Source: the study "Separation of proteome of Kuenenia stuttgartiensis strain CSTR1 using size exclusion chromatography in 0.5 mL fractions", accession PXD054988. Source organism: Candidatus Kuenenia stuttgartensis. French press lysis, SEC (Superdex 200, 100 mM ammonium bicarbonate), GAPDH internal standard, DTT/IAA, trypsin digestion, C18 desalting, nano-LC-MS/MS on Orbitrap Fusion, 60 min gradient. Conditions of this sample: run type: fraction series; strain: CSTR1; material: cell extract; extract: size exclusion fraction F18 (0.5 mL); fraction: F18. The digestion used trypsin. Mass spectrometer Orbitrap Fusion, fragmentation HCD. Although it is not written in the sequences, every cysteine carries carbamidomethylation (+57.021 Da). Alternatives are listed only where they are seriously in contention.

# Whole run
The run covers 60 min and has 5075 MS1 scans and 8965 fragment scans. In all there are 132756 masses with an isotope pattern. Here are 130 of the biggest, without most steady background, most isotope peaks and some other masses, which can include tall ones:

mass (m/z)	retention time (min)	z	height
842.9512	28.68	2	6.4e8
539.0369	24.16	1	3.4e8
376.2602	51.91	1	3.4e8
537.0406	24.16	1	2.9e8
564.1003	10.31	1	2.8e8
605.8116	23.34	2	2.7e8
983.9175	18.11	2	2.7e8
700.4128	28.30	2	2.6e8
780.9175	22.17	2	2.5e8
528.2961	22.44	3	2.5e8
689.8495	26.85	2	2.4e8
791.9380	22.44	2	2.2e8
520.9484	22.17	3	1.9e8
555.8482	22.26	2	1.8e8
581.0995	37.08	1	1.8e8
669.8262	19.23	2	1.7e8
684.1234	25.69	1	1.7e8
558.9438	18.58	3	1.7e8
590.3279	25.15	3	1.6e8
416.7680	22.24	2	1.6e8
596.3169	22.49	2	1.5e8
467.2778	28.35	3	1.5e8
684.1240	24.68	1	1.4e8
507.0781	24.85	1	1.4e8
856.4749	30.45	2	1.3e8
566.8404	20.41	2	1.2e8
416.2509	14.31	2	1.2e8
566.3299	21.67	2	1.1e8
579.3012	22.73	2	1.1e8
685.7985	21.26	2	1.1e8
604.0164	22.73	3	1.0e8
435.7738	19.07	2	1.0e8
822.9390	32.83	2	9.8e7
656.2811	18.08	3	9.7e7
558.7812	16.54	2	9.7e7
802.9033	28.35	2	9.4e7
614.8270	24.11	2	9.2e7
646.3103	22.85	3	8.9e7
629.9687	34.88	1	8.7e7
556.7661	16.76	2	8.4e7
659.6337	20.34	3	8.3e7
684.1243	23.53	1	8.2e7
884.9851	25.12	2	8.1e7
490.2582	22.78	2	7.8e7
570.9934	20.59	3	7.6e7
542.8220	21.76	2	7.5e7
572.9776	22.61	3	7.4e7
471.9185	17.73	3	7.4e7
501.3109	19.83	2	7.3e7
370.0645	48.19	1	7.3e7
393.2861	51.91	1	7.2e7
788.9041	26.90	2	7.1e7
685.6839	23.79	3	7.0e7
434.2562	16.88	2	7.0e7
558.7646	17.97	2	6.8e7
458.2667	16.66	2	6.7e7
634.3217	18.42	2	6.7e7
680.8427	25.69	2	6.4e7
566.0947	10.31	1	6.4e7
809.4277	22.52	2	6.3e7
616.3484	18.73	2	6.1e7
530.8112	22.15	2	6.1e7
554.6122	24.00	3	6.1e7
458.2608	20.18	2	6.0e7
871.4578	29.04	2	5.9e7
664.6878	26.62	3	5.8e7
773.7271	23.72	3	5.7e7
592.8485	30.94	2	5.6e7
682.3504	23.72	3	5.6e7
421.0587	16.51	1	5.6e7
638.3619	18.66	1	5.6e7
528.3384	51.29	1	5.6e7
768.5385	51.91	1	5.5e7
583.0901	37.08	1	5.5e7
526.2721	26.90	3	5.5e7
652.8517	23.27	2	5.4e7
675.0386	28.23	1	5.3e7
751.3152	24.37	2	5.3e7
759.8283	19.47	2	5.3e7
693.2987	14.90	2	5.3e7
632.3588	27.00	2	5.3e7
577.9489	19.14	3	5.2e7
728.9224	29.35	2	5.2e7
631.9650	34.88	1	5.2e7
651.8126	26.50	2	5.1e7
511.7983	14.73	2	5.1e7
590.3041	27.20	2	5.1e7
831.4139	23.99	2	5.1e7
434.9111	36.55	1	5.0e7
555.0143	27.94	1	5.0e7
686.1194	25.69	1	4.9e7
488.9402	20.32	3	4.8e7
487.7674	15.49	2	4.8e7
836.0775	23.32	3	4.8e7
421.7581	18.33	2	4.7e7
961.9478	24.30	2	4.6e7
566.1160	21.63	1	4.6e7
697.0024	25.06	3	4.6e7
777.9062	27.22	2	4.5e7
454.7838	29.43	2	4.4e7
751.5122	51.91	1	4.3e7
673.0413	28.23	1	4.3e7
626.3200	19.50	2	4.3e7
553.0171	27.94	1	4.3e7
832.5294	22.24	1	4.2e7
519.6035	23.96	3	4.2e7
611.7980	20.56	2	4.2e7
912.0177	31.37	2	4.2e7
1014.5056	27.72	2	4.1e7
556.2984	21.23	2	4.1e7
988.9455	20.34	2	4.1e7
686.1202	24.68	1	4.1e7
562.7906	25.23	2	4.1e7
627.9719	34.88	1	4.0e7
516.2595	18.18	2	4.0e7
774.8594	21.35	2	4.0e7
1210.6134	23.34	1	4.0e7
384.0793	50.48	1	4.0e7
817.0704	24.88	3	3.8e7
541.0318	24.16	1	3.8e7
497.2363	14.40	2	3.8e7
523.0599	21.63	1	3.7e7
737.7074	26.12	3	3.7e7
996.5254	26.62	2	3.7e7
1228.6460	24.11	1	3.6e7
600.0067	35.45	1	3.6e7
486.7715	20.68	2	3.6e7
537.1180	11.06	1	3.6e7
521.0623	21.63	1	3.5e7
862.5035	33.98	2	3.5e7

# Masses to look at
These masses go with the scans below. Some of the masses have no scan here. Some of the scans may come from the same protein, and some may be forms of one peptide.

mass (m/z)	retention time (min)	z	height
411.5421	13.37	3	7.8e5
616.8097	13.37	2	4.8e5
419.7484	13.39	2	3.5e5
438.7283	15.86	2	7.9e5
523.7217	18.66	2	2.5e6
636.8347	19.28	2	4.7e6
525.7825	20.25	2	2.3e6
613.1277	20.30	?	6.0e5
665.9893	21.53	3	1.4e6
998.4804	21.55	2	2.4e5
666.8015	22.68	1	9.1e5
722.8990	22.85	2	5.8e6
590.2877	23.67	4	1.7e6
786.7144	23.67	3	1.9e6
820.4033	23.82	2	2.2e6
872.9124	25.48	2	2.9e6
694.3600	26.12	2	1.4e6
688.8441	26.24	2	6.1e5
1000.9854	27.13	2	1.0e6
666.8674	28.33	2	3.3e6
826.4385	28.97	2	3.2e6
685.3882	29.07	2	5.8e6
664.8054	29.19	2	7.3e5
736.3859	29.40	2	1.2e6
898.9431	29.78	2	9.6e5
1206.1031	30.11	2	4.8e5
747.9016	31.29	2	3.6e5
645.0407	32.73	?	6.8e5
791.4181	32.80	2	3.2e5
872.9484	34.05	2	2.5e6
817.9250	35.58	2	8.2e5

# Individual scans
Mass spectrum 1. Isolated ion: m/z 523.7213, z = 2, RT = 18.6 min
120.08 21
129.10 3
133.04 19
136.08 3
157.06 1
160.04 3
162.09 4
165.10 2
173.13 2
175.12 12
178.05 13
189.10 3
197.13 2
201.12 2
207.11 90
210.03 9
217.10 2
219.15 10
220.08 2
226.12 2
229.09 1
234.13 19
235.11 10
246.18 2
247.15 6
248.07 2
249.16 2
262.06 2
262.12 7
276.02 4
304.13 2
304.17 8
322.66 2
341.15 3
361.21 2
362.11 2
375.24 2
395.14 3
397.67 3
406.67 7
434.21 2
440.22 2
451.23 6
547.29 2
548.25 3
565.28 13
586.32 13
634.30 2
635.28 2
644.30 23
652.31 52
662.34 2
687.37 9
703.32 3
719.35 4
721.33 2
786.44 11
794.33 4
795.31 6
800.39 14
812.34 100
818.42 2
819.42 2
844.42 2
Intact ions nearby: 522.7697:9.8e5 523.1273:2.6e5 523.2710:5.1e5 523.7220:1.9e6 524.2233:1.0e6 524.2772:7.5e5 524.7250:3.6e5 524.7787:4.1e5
First choice: SFCSNFER - 0.99
Source protein: Anthranilate synthase component 1 (trpE, A0A6G7GKW9, Kuenenia stuttgartiensis)
Explained peaks: 120.08 -> imm(F); 133.04 -> imm(C(cam)); 175.12 -> y1; 207.11 -> a2; 217.10 -> b2-H2O; 220.08 -> int CS-CO; 234.13 -> int NF-CO; 235.11 -> b2; 248.07 -> int CS; 262.12 -> int NF; 304.17 -> y2; 362.11 -> int CSN; 395.14 -> b3; 397.67 -> y6-H2O^2; 406.67 -> y6^2; 434.21 -> y3-NH3; 451.23 -> y3; 548.25 -> y4-NH3; 565.28 -> y4; 634.30 -> y5-H2O; 635.28 -> y5-NH3; 652.31 -> y5; 794.33 -> y6-H2O; 795.31 -> y6-NH3; 812.34 -> y6

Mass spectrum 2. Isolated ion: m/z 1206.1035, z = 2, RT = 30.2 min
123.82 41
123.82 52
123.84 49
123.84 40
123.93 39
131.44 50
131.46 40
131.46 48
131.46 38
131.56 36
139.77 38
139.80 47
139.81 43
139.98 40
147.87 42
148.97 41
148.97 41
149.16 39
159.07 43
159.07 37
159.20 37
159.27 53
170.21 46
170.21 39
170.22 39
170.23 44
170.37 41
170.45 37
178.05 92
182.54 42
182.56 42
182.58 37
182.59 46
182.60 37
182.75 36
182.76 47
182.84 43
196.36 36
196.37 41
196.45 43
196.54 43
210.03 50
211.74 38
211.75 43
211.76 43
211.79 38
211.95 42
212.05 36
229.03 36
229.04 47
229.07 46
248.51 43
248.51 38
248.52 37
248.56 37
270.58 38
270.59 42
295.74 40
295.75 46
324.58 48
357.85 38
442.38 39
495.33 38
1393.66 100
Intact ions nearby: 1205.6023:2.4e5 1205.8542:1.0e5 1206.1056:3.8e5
First choice: no confident match

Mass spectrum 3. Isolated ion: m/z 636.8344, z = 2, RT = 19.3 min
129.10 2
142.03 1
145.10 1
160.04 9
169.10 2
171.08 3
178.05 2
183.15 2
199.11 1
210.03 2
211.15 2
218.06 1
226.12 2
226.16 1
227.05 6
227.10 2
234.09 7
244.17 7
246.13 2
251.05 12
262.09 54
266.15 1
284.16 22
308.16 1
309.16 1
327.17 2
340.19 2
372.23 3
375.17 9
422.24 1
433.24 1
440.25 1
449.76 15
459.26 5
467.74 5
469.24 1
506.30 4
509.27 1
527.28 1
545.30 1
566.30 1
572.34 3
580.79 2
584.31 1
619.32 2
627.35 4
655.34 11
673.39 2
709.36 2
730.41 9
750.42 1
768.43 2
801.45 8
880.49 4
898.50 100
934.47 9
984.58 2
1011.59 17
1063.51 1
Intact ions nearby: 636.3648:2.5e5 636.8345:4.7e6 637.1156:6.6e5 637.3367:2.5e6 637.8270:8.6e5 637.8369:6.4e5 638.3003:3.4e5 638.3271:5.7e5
First choice: TCLPAGTLSGAPK - 0.99
Source protein: Anthranilate synthase component 1 (trpE, A0A6G7GKW9, Kuenenia stuttgartiensis)
Explained peaks: 129.10 -> y1-H2O; 169.10 -> int PA; 183.15 -> int LP-CO; 211.15 -> int LP; 226.12 -> int PAG; 226.16 -> y2-H2O; 234.09 -> a2; 244.17 -> y2; 262.09 -> b2; 327.17 -> int PAGT; 372.23 -> y4; 375.17 -> b3; 440.25 -> int PAGTL; 449.76 -> y10^2; 459.26 -> y5; 506.30 -> y11^2; 527.28 -> int PAGTLS; 572.34 -> y6; 673.39 -> y7; 730.41 -> y8; 801.45 -> y9; 880.49 -> y10-H2O; 898.50 -> y10; 1011.59 -> y11

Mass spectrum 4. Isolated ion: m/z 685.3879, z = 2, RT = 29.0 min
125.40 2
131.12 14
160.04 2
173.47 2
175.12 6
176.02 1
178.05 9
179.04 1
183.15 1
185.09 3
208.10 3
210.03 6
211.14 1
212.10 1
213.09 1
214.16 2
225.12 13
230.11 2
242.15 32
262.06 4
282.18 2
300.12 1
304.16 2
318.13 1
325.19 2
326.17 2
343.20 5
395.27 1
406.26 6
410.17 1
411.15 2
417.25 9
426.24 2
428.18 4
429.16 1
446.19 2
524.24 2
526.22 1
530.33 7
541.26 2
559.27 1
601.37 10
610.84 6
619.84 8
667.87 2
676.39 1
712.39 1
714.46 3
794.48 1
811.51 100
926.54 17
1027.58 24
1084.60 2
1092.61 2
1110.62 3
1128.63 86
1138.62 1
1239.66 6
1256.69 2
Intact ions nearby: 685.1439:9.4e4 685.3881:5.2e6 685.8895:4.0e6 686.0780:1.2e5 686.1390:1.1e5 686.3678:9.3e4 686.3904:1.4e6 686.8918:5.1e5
First choice: IQTTDPLAILER - 0.99
Source protein: Anthranilate synthase component 1 (trpE, A0A6G7GKW9, Kuenenia stuttgartiensis)
Explained peaks: 175.12 -> y1; 183.15 -> int PL-CO; 185.09 -> int DP-CO; 211.14 -> int PL; 212.10 -> int QT-H2O; 213.09 -> int DP; 214.16 -> a2; 225.12 -> b2-NH3; 230.11 -> int QT; 242.15 -> b2; 282.18 -> int PLA; 300.12 -> int TTD-H2O; 304.16 -> y2; 318.13 -> int TTD; 325.19 -> b3-H2O; 326.17 -> b3-NH3; 343.20 -> b3; 395.27 -> int PLAI; 406.26 -> y7^2; 417.25 -> y3; 426.24 -> b4-H2O; 446.19 -> int QTTD; 530.33 -> y4; 541.26 -> b5-H2O; 559.27 -> b5; 601.37 -> y5; 619.84 -> y11-H2O^2; 676.39 -> precursor-H2O^2; 714.46 -> y6; 794.48 -> y7-NH3; 811.51 -> y7; 926.54 -> y8; 1027.58 -> y9; 1110.62 -> y10-H2O; 1128.63 -> y10; 1239.66 -> y11-NH3; 1256.69 -> y11

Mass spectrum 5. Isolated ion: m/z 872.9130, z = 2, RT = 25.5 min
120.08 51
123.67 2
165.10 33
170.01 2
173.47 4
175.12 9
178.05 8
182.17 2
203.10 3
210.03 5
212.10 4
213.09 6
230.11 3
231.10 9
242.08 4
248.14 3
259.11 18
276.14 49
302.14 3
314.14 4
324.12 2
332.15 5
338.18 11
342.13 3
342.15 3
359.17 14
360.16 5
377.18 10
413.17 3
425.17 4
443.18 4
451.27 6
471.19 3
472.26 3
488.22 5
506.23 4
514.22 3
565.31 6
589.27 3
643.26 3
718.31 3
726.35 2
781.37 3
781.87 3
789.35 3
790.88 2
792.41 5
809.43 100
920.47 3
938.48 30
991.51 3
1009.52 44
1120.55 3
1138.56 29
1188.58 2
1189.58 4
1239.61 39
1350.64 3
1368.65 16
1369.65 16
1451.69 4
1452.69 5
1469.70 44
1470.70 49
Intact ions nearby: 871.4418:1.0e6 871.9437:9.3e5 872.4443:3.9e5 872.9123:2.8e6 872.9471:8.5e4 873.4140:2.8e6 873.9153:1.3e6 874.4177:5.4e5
First choice: FQTETEAEPFNIYR - 0.99
Source protein: Anthranilate synthase component 1 (trpE, A0A6G7GKW9, Kuenenia stuttgartiensis)
Explained peaks: 120.08 -> imm(F); 175.12 -> y1; 203.10 -> int TE-CO; 212.10 -> int QT-H2O; 213.09 -> int TE-H2O; 230.11 -> int QT; 231.10 -> int TE; 248.14 -> a2; 259.11 -> b2-NH3; 276.14 -> b2; 302.14 -> int TEA; 314.14 -> int TET-H2O; 332.15 -> int TET; 338.18 -> y2; 359.17 -> b3-H2O; 360.16 -> b3-NH3; 377.18 -> b3; 451.27 -> y3; 472.26 -> int PFNI; 488.22 -> b4-H2O; 506.23 -> b4; 565.31 -> y4; 589.27 -> b5-H2O; 718.31 -> b6-H2O; 726.35 -> y12-H2O^2; 789.35 -> b7-H2O; 792.41 -> y6-NH3; 809.43 -> y6; 920.47 -> y7-H2O; 938.48 -> y7; 991.51 -> y8-H2O; 1009.52 -> y8; 1120.55 -> y9-H2O; 1138.56 -> y9; 1239.61 -> y10; 1350.64 -> y11-H2O; 1368.65 -> y11; 1369.65 -> y11 iso1; 1451.69 -> y12-H2O; 1452.69 -> y12-H2O iso1; 1469.70 -> y12; 1470.70 -> y12 iso1

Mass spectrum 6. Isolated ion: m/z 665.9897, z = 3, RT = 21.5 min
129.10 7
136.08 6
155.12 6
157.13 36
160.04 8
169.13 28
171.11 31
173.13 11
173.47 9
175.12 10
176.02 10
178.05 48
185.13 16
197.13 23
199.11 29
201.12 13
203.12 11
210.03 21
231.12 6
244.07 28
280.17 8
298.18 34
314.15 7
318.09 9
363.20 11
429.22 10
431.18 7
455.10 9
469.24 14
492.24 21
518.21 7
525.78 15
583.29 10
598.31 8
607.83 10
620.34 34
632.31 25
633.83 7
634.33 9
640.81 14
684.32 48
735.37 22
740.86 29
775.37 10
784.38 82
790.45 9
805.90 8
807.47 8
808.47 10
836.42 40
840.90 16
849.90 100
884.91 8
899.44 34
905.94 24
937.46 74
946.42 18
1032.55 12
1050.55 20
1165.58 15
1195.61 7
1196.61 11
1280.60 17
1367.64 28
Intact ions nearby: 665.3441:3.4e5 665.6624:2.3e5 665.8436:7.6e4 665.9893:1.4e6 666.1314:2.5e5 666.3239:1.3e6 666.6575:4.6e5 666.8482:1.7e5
First choice: TPVMSLSDDITTDKETSR - 0.99
Source protein: Anthranilate synthase component 1 (trpE, A0A6G7GKW9, Kuenenia stuttgartiensis)
Explained peaks: 169.13 -> int PV-CO; 171.11 -> a2; 173.13 -> int SL-CO; 175.12 -> y1; 197.13 -> int PV; 199.11 -> b2; 201.12 -> int SL; 203.12 -> int VM-CO; 231.12 -> int VM; 280.17 -> b3-H2O; 298.18 -> b3; 318.09 -> int SDD; 363.20 -> y3; 429.22 -> b4; 431.18 -> int LSDD; 469.24 -> y8^2; 492.24 -> y4; 525.78 -> y9^2; 583.29 -> y10^2; 620.34 -> y5; 632.31 -> y17^3; 640.81 -> y11^2; 684.32 -> y12^2; 735.37 -> y6; 740.86 -> y13^2; 775.37 -> y14-H2O^2; 784.38 -> y14^2; 836.42 -> y7; 840.90 -> y15-H2O^2; 849.90 -> y15^2; 899.44 -> y16^2; 937.46 -> y8; 946.42 -> b9; 1050.55 -> y9; 1165.58 -> y10; 1280.60 -> y11; 1367.64 -> y12

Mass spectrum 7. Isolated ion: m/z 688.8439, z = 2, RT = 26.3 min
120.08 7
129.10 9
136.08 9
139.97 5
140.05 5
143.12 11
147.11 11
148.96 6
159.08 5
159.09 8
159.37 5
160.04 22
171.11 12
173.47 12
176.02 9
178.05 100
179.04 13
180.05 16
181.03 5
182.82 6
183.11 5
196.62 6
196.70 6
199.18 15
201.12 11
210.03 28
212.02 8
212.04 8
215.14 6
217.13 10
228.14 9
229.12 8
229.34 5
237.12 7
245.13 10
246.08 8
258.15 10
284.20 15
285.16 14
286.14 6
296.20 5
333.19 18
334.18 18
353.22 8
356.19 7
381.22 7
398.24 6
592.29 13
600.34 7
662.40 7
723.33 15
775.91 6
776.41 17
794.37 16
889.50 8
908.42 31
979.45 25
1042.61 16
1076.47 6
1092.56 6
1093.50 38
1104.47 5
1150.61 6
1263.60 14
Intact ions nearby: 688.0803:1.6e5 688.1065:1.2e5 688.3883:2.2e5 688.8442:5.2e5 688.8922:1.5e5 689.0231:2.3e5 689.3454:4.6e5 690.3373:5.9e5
First choice: IGINANAMCVWK - 0.99
Source protein: siroheme decarboxylase (nirH/nirL, Q1PXI1, Kuenenia stuttgartiensis)
Explained peaks: 129.10 -> y1-H2O; 143.12 -> a2; 147.11 -> y1; 159.09 -> imm(W); 171.11 -> b2; 284.20 -> b3; 285.16 -> int GIN; 333.19 -> y2; 356.19 -> int GINA; 381.22 -> b4-NH3; 398.24 -> b4; 592.29 -> y4; 723.33 -> y5; 794.37 -> y6; 908.42 -> y7; 979.45 -> y8; 1076.47 -> y9-NH3; 1093.50 -> y9; 1263.60 -> y11

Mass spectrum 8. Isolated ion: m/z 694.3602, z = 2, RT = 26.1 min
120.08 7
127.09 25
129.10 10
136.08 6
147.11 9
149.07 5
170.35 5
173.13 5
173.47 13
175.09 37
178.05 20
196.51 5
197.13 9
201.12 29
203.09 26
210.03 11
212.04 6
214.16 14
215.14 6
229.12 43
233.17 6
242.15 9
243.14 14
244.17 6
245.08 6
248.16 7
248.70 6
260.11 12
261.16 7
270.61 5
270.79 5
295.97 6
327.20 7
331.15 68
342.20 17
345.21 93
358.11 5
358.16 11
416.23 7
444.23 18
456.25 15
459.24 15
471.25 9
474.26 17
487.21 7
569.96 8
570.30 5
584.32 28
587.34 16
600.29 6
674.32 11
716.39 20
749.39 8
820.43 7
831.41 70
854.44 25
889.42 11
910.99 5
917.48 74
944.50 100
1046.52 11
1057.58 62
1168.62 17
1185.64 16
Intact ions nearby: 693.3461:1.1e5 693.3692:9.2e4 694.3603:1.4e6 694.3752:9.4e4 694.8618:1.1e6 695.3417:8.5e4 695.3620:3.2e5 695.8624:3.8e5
First choice: AMQIIDELEPTK - 0.99
Source protein: Anthranilate synthase component 1 (trpE, A0A6G7GKW9, Kuenenia stuttgartiensis)
Explained peaks: 129.10 -> y1-H2O; 147.11 -> y1; 175.09 -> a2; 201.12 -> int ID-CO; 203.09 -> b2; 214.16 -> int QI-CO; 215.14 -> int EL-CO; 229.12 -> int ID; 242.15 -> int QI; 243.14 -> int EL; 245.08 -> int DE; 248.16 -> y2; 260.11 -> int MQ; 327.20 -> y3-H2O; 331.15 -> b3; 342.20 -> int IID; 345.21 -> y3; 358.16 -> int IDE; 416.23 -> a4; 444.23 -> b4; 456.25 -> y4-H2O; 471.25 -> int IIDE; 474.26 -> y4; 487.21 -> int DELE; 584.32 -> y10-H2O^2; 587.34 -> y5; 716.39 -> y6; 831.41 -> y7; 944.50 -> y8; 1057.58 -> y9; 1168.62 -> y10-NH3; 1185.64 -> y10

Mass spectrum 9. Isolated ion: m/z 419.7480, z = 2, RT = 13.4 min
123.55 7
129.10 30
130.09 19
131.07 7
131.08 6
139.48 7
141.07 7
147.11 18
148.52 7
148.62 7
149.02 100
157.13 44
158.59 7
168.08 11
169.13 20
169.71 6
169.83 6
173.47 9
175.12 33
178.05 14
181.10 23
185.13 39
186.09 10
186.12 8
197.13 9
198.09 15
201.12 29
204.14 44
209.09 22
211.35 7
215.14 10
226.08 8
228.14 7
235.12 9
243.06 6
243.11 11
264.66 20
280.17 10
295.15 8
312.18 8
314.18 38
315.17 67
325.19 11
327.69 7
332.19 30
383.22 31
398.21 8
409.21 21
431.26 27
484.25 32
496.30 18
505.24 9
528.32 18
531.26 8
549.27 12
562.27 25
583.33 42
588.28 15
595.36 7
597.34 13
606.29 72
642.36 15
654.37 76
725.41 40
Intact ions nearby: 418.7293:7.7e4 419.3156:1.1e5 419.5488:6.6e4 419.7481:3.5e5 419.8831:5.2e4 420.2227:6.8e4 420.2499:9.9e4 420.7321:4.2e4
First choice: LAASIAHR - 0.99
Source protein: siroheme decarboxylase (nirH/nirL, Q1PXI1, Kuenenia stuttgartiensis)
Explained peaks: 157.13 -> a2; 175.12 -> y1; 185.13 -> b2; 295.15 -> y2-NH3; 312.18 -> y2; 325.19 -> b4-H2O; 327.69 -> y6^2; 383.22 -> y3; 496.30 -> y4; 583.33 -> y5; 654.37 -> y6; 725.41 -> y7

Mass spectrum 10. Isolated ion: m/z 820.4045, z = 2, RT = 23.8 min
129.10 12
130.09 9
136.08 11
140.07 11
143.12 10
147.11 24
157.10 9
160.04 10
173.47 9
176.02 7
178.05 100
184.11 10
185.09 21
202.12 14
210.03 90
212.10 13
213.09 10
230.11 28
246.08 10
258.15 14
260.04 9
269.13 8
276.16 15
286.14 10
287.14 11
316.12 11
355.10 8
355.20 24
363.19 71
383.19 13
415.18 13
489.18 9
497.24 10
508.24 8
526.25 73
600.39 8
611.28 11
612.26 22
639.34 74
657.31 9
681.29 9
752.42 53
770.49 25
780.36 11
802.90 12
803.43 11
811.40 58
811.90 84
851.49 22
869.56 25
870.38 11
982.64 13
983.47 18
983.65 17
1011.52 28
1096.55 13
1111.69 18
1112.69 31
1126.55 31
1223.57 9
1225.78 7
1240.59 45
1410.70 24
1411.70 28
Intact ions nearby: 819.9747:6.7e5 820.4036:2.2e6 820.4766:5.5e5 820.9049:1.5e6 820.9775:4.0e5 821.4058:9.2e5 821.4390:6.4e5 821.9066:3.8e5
First choice: QTGLNDCVILYSEK - 0.99
Source protein: siroheme decarboxylase (nirH/nirL, Q1PXI1, Kuenenia stuttgartiensis)
Explained peaks: 129.10 -> y1-H2O; 130.09 -> y1-NH3; 136.08 -> imm(Y); 147.11 -> y1; 202.12 -> a2; 212.10 -> b2-H2O; 213.09 -> b2-NH3; 230.11 -> b2; 258.15 -> y2-H2O; 269.13 -> b3-H2O; 276.16 -> y2; 287.14 -> b3; 363.19 -> y3; 383.19 -> b4-NH3; 489.18 -> int NDCV; 497.24 -> b5-NH3; 508.24 -> y4-H2O; 526.25 -> y4; 611.28 -> b6-H2O; 612.26 -> b6-NH3; 639.34 -> y5; 752.42 -> y6; 811.40 -> precursor-H2O^2; 811.90 -> precursor-H2O^2 iso1; 851.49 -> y7; 870.38 -> b8-H2O; 983.47 -> b9-H2O; 1011.52 -> y8; 1096.55 -> b10-H2O; 1126.55 -> y9; 1223.57 -> y10-NH3; 1240.59 -> y10; 1410.70 -> y12; 1411.70 -> y12 iso1

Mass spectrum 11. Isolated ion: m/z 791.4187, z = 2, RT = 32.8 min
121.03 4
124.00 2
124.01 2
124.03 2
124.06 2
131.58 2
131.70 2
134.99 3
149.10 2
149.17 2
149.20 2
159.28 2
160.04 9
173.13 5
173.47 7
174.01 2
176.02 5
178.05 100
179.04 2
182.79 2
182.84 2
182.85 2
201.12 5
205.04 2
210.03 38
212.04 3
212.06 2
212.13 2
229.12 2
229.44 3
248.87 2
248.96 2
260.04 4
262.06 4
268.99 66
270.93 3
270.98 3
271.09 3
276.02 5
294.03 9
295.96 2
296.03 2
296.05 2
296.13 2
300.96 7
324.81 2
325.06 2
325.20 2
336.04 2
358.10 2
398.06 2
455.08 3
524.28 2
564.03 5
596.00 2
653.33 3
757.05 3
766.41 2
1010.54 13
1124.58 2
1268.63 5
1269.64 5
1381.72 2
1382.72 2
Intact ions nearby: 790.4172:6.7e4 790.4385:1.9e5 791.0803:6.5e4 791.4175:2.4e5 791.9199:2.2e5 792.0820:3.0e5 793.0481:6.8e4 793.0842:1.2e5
First choice: SILGSNPFLEFTTR - 0.85
Source protein: Anthranilate synthase component 1 (trpE, A0A6G7GKW9, Kuenenia stuttgartiensis)
Explained peaks: 173.13 -> a2; 201.12 -> b2; 524.28 -> y4; 653.33 -> y5; 766.41 -> y6; 1010.54 -> y8; 1124.58 -> y9; 1268.63 -> y11; 1269.64 -> y11 iso1; 1381.72 -> y12; 1382.72 -> y12 iso1

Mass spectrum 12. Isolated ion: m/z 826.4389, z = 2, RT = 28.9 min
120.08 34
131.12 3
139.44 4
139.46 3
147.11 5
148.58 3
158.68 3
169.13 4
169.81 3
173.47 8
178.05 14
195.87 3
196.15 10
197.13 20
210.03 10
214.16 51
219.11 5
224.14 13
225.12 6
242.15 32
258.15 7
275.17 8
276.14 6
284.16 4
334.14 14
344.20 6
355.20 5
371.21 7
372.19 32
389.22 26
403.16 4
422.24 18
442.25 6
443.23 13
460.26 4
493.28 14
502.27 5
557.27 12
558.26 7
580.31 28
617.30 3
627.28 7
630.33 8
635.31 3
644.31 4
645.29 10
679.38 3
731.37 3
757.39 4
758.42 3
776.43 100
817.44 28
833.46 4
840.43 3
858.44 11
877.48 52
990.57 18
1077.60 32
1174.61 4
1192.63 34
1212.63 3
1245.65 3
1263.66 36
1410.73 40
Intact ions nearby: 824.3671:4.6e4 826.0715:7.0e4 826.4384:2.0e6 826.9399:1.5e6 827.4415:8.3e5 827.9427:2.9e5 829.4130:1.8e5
First choice: QLFADSLTPVSAFQK - 0.99
Source protein: Anthranilate synthase component 1 (trpE, A0A6G7GKW9, Kuenenia stuttgartiensis)
Explained peaks: 120.08 -> imm(F); 147.11 -> y1; 169.13 -> int PV-CO; 197.13 -> int PV; 214.16 -> a2; 219.11 -> int FA; 224.14 -> b2-H2O; 225.12 -> b2-NH3; 242.15 -> b2; 258.15 -> y2-NH3; 275.17 -> y2; 276.14 -> int FQ; 284.16 -> int PVS; 334.14 -> int FAD; 355.20 -> int PVSA; 371.21 -> b3-H2O; 372.19 -> b3-NH3; 389.22 -> b3; 422.24 -> y3; 442.25 -> b4-H2O; 443.23 -> b4-NH3; 460.26 -> b4; 493.28 -> y4; 502.27 -> int PVSAF; 557.27 -> b5-H2O; 558.26 -> b5-NH3; 580.31 -> y5; 630.33 -> int PVSAFQ; 644.31 -> b6-H2O; 645.29 -> b6-NH3; 679.38 -> y6; 757.39 -> b7-H2O; 758.42 -> y7-H2O; 776.43 -> y7; 817.44 -> precursor-H2O^2; 858.44 -> b8-H2O; 877.48 -> y8; 990.57 -> y9; 1077.60 -> y10; 1174.61 -> y11-H2O; 1192.63 -> y11; 1212.63 -> b12-H2O; 1245.65 -> y12-H2O; 1263.66 -> y12; 1410.73 -> y13

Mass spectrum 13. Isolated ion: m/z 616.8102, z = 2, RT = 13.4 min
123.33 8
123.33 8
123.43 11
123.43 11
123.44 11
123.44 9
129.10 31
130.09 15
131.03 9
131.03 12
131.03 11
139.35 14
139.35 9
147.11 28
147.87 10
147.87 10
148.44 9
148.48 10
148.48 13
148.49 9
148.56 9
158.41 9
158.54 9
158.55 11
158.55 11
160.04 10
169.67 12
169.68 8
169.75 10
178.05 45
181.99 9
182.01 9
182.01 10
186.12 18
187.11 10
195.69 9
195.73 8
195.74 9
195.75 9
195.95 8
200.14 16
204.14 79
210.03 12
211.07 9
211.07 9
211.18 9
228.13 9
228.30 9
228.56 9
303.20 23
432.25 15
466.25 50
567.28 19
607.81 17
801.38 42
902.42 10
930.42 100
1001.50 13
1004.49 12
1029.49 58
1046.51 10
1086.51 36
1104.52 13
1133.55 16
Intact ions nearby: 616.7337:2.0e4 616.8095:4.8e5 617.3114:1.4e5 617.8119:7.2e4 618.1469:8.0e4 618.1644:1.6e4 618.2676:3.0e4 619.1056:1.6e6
First choice: VSDERVDEVGK - 0.99
Source protein: siroheme decarboxylase (nirH/nirL, Q1PXI1, Kuenenia stuttgartiensis)
Explained peaks: 129.10 -> y1-H2O; 130.09 -> y1-NH3; 147.11 -> y1; 186.12 -> y2-H2O; 187.11 -> b2; 204.14 -> y2; 303.20 -> y3; 432.25 -> y4; 466.25 -> y8^2; 567.28 -> y10^2; 607.81 -> precursor-H2O^2; 801.38 -> b7; 902.42 -> a8; 930.42 -> b8; 1001.50 -> a9; 1029.49 -> b9; 1046.51 -> y9; 1086.51 -> b10; 1133.55 -> y10

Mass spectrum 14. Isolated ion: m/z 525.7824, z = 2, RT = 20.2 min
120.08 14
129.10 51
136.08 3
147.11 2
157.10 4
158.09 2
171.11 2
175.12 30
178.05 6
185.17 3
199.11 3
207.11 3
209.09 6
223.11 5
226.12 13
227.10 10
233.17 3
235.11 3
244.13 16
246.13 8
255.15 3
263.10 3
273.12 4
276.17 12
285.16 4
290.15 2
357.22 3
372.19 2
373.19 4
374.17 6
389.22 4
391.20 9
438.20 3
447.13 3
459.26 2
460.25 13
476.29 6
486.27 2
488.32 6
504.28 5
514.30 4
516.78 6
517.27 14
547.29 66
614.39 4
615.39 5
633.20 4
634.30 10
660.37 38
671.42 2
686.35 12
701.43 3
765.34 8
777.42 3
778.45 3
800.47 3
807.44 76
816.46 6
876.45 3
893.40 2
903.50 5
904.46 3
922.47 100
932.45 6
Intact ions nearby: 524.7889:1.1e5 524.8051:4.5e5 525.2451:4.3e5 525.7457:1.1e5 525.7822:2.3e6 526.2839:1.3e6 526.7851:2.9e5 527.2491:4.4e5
First choice: KDFLSAVDR - 0.99
Source protein: Anthranilate synthase component 1 (trpE, A0A6G7GKW9, Kuenenia stuttgartiensis)
Explained peaks: 120.08 -> imm(F); 158.09 -> y1-NH3; 171.11 -> int AV; 175.12 -> y1; 226.12 -> b2-H2O; 227.10 -> b2-NH3; 235.11 -> int DF-CO; 244.13 -> b2; 263.10 -> int DF; 273.12 -> y2-NH3; 290.15 -> y2; 372.19 -> y3-NH3; 373.19 -> b3-H2O; 374.17 -> b3-NH3; 389.22 -> y3; 391.20 -> b3; 460.25 -> y4; 476.29 -> a4; 486.27 -> b4-H2O; 504.28 -> b4; 516.78 -> precursor-H2O^2; 517.27 -> precursor-NH3^2; 547.29 -> y5; 660.37 -> y6; 807.44 -> y7; 876.45 -> b8; 904.46 -> y8-H2O; 922.47 -> y8

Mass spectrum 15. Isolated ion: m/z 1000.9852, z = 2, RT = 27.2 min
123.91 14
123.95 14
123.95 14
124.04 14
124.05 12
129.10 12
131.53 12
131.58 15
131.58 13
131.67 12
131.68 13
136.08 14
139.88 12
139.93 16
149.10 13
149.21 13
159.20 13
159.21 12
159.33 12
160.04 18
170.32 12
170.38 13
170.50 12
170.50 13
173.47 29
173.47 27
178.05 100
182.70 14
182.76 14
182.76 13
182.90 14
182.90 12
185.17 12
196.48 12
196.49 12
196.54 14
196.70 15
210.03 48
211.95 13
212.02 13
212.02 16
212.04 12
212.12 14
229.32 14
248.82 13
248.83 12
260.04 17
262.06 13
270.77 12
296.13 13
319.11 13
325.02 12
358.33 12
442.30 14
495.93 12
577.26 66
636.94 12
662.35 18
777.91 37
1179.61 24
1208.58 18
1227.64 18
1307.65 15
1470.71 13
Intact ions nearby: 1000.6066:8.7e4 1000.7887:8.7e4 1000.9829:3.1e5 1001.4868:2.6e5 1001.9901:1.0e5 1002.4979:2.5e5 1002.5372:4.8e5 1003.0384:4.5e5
First choice: IVCSAYVDNNELEALYK - 0.60
Source protein: Anthranilate synthase component 1 (trpE, A0A6G7GKW9, Kuenenia stuttgartiensis), if the peptide is right
Explained peaks: 129.10 -> y1-H2O; 136.08 -> imm(Y); 185.17 -> a2; 1208.58 -> y10; 1307.65 -> y11; 1470.71 -> y12

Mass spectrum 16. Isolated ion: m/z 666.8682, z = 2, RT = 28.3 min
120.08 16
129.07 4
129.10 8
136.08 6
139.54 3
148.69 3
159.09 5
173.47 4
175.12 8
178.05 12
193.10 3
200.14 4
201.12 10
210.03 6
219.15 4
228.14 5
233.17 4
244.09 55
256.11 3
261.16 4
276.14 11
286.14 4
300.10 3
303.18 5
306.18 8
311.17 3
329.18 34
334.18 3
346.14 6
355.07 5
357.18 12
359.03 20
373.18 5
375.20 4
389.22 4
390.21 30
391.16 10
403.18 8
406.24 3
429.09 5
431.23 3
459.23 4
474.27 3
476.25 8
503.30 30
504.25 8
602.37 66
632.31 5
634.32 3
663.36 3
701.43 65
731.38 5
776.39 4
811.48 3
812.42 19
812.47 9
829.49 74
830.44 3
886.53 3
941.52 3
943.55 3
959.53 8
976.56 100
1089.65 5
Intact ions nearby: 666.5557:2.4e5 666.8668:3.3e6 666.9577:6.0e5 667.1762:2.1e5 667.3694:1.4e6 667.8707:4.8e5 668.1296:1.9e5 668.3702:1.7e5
First choice: AGDIFQVVISQR - 0.99
Source protein: Anthranilate synthase component 1 (trpE, A0A6G7GKW9, Kuenenia stuttgartiensis)
Explained peaks: 120.08 -> imm(F); 129.07 -> b2; 175.12 -> y1; 200.14 -> int QV-CO; 201.12 -> int IS; 228.14 -> int QV; 233.17 -> int IF-CO; 244.09 -> b3; 261.16 -> int IF; 276.14 -> int FQ; 286.14 -> int GDI; 303.18 -> y2; 329.18 -> a4; 357.18 -> b4; 373.18 -> y3-NH3; 375.20 -> int FQV; 389.22 -> int IFQ; 390.21 -> y3; 406.24 -> y7-H2O^2; 474.27 -> int FQVV; 476.25 -> a5; 503.30 -> y4; 504.25 -> b5; 602.37 -> y5; 632.31 -> b6; 701.43 -> y6; 731.38 -> b7; 811.48 -> y7-H2O; 812.47 -> y7-NH3; 829.49 -> y7; 830.44 -> b8; 959.53 -> y8-NH3; 976.56 -> y8; 1089.65 -> y9

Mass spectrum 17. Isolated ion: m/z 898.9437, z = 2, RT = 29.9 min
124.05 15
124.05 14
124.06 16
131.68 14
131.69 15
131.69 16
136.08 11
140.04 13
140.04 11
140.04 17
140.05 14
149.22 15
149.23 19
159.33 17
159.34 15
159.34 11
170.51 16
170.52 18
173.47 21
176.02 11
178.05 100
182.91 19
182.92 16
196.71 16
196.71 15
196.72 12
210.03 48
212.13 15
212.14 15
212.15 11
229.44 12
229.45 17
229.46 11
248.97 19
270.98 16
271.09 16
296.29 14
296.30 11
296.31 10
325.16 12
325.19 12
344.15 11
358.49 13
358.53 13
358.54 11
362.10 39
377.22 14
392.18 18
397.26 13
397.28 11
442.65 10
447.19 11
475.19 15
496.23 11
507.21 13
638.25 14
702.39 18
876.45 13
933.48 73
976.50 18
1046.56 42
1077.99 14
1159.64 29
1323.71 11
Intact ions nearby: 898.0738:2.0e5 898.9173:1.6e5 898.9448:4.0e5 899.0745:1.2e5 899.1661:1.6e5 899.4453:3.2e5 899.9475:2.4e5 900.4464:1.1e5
First choice: MDDLYLIGSSPEVMVK - 0.99
Source protein: Anthranilate synthase component 1 (trpE, A0A6G7GKW9, Kuenenia stuttgartiensis)
Explained peaks: 136.08 -> imm(Y); 344.15 -> int DDL; 362.10 -> b3; 377.22 -> y3; 392.18 -> int DLY; 447.19 -> a4; 475.19 -> b4; 507.21 -> int DDLY; 638.25 -> b5; 702.39 -> y6; 876.45 -> y8; 933.48 -> y9; 1046.56 -> y10; 1159.64 -> y11

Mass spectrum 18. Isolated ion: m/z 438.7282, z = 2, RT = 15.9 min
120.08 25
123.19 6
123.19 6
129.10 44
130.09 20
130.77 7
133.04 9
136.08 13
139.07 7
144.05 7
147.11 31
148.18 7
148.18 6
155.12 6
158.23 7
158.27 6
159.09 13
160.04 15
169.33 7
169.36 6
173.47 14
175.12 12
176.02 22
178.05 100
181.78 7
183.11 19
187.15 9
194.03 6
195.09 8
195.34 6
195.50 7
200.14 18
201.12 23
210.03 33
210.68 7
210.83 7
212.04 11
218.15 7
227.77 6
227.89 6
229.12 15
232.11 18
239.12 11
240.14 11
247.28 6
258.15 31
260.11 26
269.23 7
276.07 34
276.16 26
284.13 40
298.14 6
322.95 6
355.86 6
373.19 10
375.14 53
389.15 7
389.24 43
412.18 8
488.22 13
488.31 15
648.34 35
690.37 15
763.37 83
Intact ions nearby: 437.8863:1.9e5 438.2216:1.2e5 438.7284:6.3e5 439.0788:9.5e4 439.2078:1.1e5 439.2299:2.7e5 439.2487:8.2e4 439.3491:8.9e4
First choice: IDCVIEK - 0.99
Source protein: Anthranilate synthase component 1 (trpE, A0A6G7GKW9, Kuenenia stuttgartiensis)
Explained peaks: 129.10 -> y1-H2O; 130.09 -> y1-NH3; 133.04 -> imm(C(cam)); 147.11 -> y1; 201.12 -> a2; 229.12 -> b2; 258.15 -> y2-H2O; 276.16 -> y2; 373.19 -> int CVI; 375.14 -> int DCV; 389.15 -> b3; 389.24 -> y3; 488.22 -> b4; 488.31 -> y4; 648.34 -> y5; 763.37 -> y6

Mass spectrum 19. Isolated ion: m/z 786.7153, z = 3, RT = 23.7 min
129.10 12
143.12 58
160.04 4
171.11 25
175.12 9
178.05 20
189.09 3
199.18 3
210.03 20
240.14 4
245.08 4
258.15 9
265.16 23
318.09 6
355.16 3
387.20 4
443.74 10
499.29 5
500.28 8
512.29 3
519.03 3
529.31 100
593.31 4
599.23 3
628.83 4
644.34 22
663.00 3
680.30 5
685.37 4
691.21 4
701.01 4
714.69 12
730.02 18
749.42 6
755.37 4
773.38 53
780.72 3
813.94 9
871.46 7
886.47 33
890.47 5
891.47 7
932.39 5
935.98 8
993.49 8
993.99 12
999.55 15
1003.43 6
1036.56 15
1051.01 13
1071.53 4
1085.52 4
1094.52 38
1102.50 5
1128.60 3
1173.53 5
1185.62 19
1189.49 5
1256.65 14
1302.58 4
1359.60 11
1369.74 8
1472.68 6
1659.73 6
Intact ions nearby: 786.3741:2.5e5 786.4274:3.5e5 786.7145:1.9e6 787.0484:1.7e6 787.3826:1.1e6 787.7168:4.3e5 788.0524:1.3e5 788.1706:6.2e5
First choice: GLSDDEDEKLAGELIEDPKER - 0.99
Source protein: Anthranilate synthase component 1 (trpE, A0A6G7GKW9, Kuenenia stuttgartiensis)
Explained peaks: 143.12 -> a2; 171.11 -> b2; 175.12 -> y1; 240.14 -> b3-H2O; 245.08 -> int DE; 258.15 -> b3; 265.16 -> y4^2; 318.09 -> int SDD; 355.16 -> b4-H2O; 387.20 -> y6^2; 443.74 -> y7^2; 500.28 -> y8^2; 512.29 -> y4-NH3; 529.31 -> y4; 593.31 -> y10^2; 599.23 -> b6-H2O; 628.83 -> y11^2; 644.34 -> y5; 680.30 -> b13^2; 685.37 -> y12^2; 701.01 -> y18^3; 730.02 -> y19^3; 749.42 -> y13^2; 755.37 -> y6-H2O; 773.38 -> y6; 780.72 -> precursor-H2O^3; 813.94 -> y14^2; 871.46 -> y15^2; 886.47 -> y7; 935.98 -> y16^2; 993.49 -> y17^2; 993.99 -> y17^2 iso1; 999.55 -> y8; 1051.01 -> y18^2; 1085.52 -> y19-H2O^2; 1094.52 -> y19^2; 1102.50 -> b10; 1128.60 -> y9; 1173.53 -> b11; 1185.62 -> y10; 1256.65 -> y11; 1359.60 -> b13; 1369.74 -> y12; 1472.68 -> b14

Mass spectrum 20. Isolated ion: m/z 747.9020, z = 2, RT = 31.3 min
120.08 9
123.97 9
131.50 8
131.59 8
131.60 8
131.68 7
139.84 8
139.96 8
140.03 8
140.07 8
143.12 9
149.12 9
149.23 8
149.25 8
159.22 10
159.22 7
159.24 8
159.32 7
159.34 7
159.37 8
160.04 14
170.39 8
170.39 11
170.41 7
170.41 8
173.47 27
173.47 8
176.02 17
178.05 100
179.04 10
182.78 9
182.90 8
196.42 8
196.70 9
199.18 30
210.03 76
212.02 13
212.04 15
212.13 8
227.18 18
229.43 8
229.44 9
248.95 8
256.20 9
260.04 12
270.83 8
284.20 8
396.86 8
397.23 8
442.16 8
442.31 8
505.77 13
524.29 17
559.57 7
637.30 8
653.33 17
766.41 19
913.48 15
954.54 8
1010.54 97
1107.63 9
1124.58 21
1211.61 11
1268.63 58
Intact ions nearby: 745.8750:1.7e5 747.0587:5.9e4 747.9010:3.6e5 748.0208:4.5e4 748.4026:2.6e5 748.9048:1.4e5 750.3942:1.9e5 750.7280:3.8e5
Relative to scan 11, the neutral mass is about 87.03 Da lighter. The peaks in common include that scan's y4, y5, y6, y8, y9 and y11.
First choice: ILGSNPFLEFTTR - 0.99
Source protein: Anthranilate synthase component 1 (trpE, A0A6G7GKW9, Kuenenia stuttgartiensis)
Explained peaks: 120.08 -> imm(F); 199.18 -> a2; 227.18 -> b2; 256.20 -> a3; 284.20 -> b3; 505.77 -> y8^2; 524.29 -> y4; 653.33 -> y5; 766.41 -> y6; 913.48 -> y7; 1010.54 -> y8; 1124.58 -> y9; 1211.61 -> y10; 1268.63 -> y11

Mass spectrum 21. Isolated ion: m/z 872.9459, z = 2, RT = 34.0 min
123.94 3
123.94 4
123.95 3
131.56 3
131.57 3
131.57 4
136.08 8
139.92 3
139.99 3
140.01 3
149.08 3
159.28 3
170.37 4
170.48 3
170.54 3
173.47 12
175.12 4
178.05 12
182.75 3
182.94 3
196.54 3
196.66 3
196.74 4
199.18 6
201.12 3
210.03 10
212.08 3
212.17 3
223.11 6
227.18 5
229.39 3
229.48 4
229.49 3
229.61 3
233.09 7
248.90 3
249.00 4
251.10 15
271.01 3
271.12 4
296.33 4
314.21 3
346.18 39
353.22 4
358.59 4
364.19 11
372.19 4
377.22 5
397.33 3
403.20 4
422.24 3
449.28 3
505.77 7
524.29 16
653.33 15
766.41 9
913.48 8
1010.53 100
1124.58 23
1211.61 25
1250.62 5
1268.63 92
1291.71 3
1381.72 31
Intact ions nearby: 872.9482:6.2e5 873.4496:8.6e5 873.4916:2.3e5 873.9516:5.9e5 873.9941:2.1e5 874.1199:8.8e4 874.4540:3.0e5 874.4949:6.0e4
Compared with scan 11, this peptide measures about 163.05 Da heavier. The peaks in common include scan 11's y4, y5, y6, y8, y9, y11 and y12. Shifted by that mass: scan 11's b2 to 364.19 (b3 here).
First choice: YSILGSNPFLEFTTR - 0.99
Source protein: Anthranilate synthase component 1 (trpE, A0A6G7GKW9, Kuenenia stuttgartiensis)
Explained peaks: 136.08 -> imm(Y); 175.12 -> y1; 199.18 -> int IL-CO; 201.12 -> int SI; 223.11 -> a2; 227.18 -> int IL; 233.09 -> b2-H2O; 251.10 -> b2; 314.21 -> int SIL; 346.18 -> b3-H2O; 364.19 -> b3; 372.19 -> int LGSN; 377.22 -> y3; 505.77 -> y8^2; 524.29 -> y4; 653.33 -> y5; 766.41 -> y6; 913.48 -> y7; 1010.53 -> y8; 1124.58 -> y9; 1211.61 -> y10; 1250.62 -> y11-H2O; 1268.63 -> y11; 1381.72 -> y12

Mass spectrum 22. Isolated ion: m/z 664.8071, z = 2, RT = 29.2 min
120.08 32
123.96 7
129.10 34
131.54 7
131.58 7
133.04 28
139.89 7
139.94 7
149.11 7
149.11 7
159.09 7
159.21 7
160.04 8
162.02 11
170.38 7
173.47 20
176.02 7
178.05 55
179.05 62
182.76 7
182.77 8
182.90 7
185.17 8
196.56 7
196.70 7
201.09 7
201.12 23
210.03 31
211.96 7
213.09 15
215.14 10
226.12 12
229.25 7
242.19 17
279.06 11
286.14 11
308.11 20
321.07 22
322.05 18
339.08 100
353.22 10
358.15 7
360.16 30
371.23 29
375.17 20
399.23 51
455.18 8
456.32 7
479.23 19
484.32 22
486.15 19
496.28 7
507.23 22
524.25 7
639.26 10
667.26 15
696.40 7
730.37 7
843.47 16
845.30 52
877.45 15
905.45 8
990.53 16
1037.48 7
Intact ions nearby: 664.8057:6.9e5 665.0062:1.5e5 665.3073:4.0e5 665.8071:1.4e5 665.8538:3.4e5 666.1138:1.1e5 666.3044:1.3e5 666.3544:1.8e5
First choice: IKELPDFFCC - 0.99
Source protein: Anthranilate synthase component 1 (trpE, A0A6G7GKW9, Kuenenia stuttgartiensis)
Explained peaks: 120.08 -> imm(F); 133.04 -> imm(C(cam)); 179.05 -> y1; 242.19 -> b2; 321.07 -> y2-H2O; 339.08 -> y2; 353.22 -> b3-H2O; 360.16 -> int PDF; 371.23 -> b3; 455.18 -> int FFC; 456.32 -> a4; 484.32 -> b4; 486.15 -> y3; 507.23 -> int PDFF; 667.26 -> int PDFFC; 696.40 -> b6; 843.47 -> b7; 845.30 -> y6; 990.53 -> b8

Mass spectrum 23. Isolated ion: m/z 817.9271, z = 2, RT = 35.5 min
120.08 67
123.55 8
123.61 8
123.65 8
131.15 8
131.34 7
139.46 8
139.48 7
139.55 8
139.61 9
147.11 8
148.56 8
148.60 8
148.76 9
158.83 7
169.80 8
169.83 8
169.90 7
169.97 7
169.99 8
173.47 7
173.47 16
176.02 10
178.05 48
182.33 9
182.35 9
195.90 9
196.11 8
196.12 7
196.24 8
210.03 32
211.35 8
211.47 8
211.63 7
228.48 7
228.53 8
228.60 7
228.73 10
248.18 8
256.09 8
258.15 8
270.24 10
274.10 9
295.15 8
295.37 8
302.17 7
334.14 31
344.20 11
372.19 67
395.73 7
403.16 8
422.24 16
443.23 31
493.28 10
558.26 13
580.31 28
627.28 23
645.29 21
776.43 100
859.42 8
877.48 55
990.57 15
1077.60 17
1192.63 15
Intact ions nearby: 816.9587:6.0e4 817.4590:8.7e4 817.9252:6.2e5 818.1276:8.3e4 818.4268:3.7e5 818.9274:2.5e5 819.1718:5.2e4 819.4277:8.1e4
Compared with scan 12, this peptide measures about 17.02 Da lighter. Shared peaks include that scan's y3, y4, y5, y7, y8, y9, y10 and y11. Shifted by that mass: scan 12's b3 to 372.19, b4 to 443.23.
First choice: (pyro)-QLFADSLTPVSAFQK - 0.99
Source protein: Anthranilate synthase component 1 (trpE, A0A6G7GKW9, Kuenenia stuttgartiensis)
Explained peaks: 120.08 -> imm(F); 147.11 -> y1; 256.09 -> int ADS-H2O; 258.15 -> y2-NH3; 274.10 -> int ADS; 302.17 -> int SLT; 334.14 -> int FAD; 344.20 -> a3; 372.19 -> b3; 422.24 -> y3; 443.23 -> b4; 493.28 -> y4; 558.26 -> b5; 580.31 -> y5; 627.28 -> b6-H2O; 645.29 -> b6; 776.43 -> y7; 859.42 -> b8; 877.48 -> y8; 990.57 -> y9; 1077.60 -> y10; 1192.63 -> y11

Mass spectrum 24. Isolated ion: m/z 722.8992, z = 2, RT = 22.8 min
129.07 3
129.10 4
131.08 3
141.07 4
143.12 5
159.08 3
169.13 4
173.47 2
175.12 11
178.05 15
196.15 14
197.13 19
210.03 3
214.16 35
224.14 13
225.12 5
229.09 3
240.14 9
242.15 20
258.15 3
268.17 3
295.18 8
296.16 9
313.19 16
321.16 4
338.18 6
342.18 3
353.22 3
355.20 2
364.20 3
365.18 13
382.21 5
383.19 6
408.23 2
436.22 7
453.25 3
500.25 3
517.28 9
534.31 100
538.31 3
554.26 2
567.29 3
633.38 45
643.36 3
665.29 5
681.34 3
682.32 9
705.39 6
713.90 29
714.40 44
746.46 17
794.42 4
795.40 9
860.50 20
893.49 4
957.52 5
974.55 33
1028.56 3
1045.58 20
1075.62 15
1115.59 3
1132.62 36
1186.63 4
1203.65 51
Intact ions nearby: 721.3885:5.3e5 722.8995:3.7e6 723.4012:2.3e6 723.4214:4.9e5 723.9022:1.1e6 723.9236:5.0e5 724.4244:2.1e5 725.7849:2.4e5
First choice: QLASANNIVPVYR - 0.99
Source protein: Anthranilate synthase component 1 (trpE, A0A6G7GKW9, Kuenenia stuttgartiensis)
Explained peaks: 131.08 -> int AS-CO; 141.07 -> int AS-H2O; 159.08 -> int AS; 169.13 -> int VP-CO; 175.12 -> y1; 197.13 -> int VP; 214.16 -> a2; 224.14 -> b2-H2O; 225.12 -> b2-NH3; 229.09 -> int NN; 242.15 -> b2; 295.18 -> b3-H2O; 296.16 -> b3-NH3; 313.19 -> b3; 321.16 -> y2-NH3; 338.18 -> y2; 342.18 -> int NNI; 382.21 -> b4-H2O; 383.19 -> b4-NH3; 453.25 -> b5-H2O; 517.28 -> y4-NH3; 534.31 -> y4; 567.29 -> b6-H2O; 633.38 -> y5; 681.34 -> b7-H2O; 682.32 -> b7-NH3; 713.90 -> precursor-H2O^2; 714.40 -> precursor-H2O^2 iso1; 746.46 -> y6; 794.42 -> b8-H2O; 795.40 -> b8-NH3; 860.50 -> y7; 893.49 -> b9-H2O; 957.52 -> y8-NH3; 974.55 -> y8; 1028.56 -> y9-NH3; 1045.58 -> y9; 1115.59 -> y10-NH3; 1132.62 -> y10; 1186.63 -> y11-NH3; 1203.65 -> y11

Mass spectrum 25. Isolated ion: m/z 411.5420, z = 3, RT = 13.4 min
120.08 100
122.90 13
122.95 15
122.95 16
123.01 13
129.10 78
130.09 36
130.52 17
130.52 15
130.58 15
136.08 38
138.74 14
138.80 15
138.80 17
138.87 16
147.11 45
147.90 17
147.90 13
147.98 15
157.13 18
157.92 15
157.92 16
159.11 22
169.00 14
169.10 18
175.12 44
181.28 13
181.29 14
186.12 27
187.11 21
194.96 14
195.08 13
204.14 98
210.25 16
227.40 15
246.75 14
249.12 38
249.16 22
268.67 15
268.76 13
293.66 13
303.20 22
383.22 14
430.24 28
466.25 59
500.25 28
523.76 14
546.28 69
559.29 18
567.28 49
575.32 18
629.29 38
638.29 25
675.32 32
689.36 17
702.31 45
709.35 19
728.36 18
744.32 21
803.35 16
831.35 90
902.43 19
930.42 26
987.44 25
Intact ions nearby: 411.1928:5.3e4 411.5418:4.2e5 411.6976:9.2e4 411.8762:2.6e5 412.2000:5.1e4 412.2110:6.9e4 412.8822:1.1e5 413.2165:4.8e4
The same neutral mass as scan 13, in a different charge state and at about the same time. Shared peaks include that scan's b2, b8, y1, y2, y3, y8^2 and y10^2.
First choice: VSDERVDEVGK - 0.99
Source protein: siroheme decarboxylase (nirH/nirL, Q1PXI1, Kuenenia stuttgartiensis)
Explained peaks: 129.10 -> y1-H2O; 130.09 -> y1-NH3; 147.11 -> y1; 159.11 -> a2; 169.10 -> b2-H2O; 186.12 -> y2-H2O; 187.11 -> b2; 204.14 -> y2; 303.20 -> y3; 466.25 -> y8^2; 500.25 -> int DERV; 523.76 -> y9^2; 567.28 -> y10^2; 902.43 -> a8; 930.42 -> b8

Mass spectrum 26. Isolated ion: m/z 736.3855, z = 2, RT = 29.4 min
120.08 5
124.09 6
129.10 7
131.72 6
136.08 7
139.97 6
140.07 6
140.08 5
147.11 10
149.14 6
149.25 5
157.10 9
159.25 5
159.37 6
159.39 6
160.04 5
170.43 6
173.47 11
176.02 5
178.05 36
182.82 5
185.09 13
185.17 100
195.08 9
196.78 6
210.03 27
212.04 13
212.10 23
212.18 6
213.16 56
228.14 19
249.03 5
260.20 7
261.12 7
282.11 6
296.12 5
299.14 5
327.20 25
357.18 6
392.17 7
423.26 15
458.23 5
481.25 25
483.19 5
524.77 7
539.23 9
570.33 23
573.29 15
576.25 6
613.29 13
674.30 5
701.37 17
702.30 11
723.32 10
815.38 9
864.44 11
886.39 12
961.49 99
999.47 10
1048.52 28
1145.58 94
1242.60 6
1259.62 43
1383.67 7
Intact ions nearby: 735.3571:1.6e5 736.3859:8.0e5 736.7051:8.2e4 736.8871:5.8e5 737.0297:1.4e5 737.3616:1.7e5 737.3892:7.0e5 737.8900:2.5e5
First choice: VINPSPYMFYLK - 0.99
Source protein: Anthranilate synthase component 1 (trpE, A0A6G7GKW9, Kuenenia stuttgartiensis)
Explained peaks: 120.08 -> imm(F); 129.10 -> y1-H2O; 136.08 -> imm(Y); 147.11 -> y1; 157.10 -> int PS-CO; 185.09 -> int PS; 185.17 -> a2; 212.10 -> int NP; 213.16 -> b2; 228.14 -> int IN; 260.20 -> y2; 261.12 -> int PY; 299.14 -> int NPS; 327.20 -> b3; 392.17 -> int PYM; 423.26 -> y3; 481.25 -> y7^2; 524.77 -> y8^2; 539.23 -> int PYMF; 570.33 -> y4; 573.29 -> y9^2; 576.25 -> int PSPYM; 701.37 -> y5; 702.30 -> int PYMFY; 723.32 -> int PSPYMF; 815.38 -> int PYMFYL; 864.44 -> y6; 961.49 -> y7; 1048.52 -> y8; 1145.58 -> y9; 1242.60 -> y10-NH3; 1259.62 -> y10

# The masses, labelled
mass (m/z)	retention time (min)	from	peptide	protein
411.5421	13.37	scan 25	VSDERVDEVGK	nirH/nirL
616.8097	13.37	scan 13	VSDERVDEVGK	nirH/nirL
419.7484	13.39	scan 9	LAASIAHR	nirH/nirL
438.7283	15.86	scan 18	IDCVIEK	trpE
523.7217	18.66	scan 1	SFCSNFER	trpE
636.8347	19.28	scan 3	TCLPAGTLSGAPK	trpE
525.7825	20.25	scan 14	KDFLSAVDR	trpE
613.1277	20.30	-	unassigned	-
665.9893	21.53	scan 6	TPVMSLSDDITTDKETSR	trpE
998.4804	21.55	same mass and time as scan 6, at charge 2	TPVMSLSDDITTDKETSR	trpE
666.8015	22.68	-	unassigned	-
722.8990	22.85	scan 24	QLASANNIVPVYR	trpE
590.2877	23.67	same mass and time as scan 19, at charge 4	GLSDDEDEKLAGELIEDPKER	trpE
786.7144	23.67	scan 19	GLSDDEDEKLAGELIEDPKER	trpE
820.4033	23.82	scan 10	QTGLNDCVILYSEK	nirH/nirL
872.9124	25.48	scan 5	FQTETEAEPFNIYR	trpE
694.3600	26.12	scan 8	AMQIIDELEPTK	trpE
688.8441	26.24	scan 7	IGINANAMCVWK	nirH/nirL
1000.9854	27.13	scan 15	IVCSAYVDNNELEALYK (uncertain)	trpE, if the peptide is right
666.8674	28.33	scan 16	AGDIFQVVISQR	trpE
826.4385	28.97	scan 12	QLFADSLTPVSAFQK	trpE
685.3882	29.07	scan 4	IQTTDPLAILER	trpE
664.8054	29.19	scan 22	IKELPDFFCC	trpE
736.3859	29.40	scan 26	VINPSPYMFYLK	trpE
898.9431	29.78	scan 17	MDDLYLIGSSPEVMVK	trpE
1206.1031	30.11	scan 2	unassigned	-
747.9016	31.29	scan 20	ILGSNPFLEFTTR	trpE
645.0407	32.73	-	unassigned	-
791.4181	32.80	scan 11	SILGSNPFLEFTTR	trpE
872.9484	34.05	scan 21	YSILGSNPFLEFTTR	trpE
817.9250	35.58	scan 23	(pyro)-QLFADSLTPVSAFQK	trpE

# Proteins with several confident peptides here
- Scans 1, 3, 4, 5, 6, 8, 11, 12, 14, 16, 17, 18, 19, 20, 21, 22, 23, 24 and 26: 18 peptides of Anthranilate synthase component 1 (trpE, A0A6G7GKW9, Kuenenia stuttgartiensis). These scans cover residues 13-40, 62-76, 92-103, 113-122, 193-199, 202-236, 243-268, 272-299, 317-337, 397-409 and 412-423 of its 495 residues. Scan 15 may belong here too.
- Scans 7, 9, 10, 13 and 25: 4 peptides of siroheme decarboxylase (nirH/nirL, Q1PXI1, Kuenenia stuttgartiensis). These scans cover residues 57-64, 66-88 and 134-147 of its 156 residues.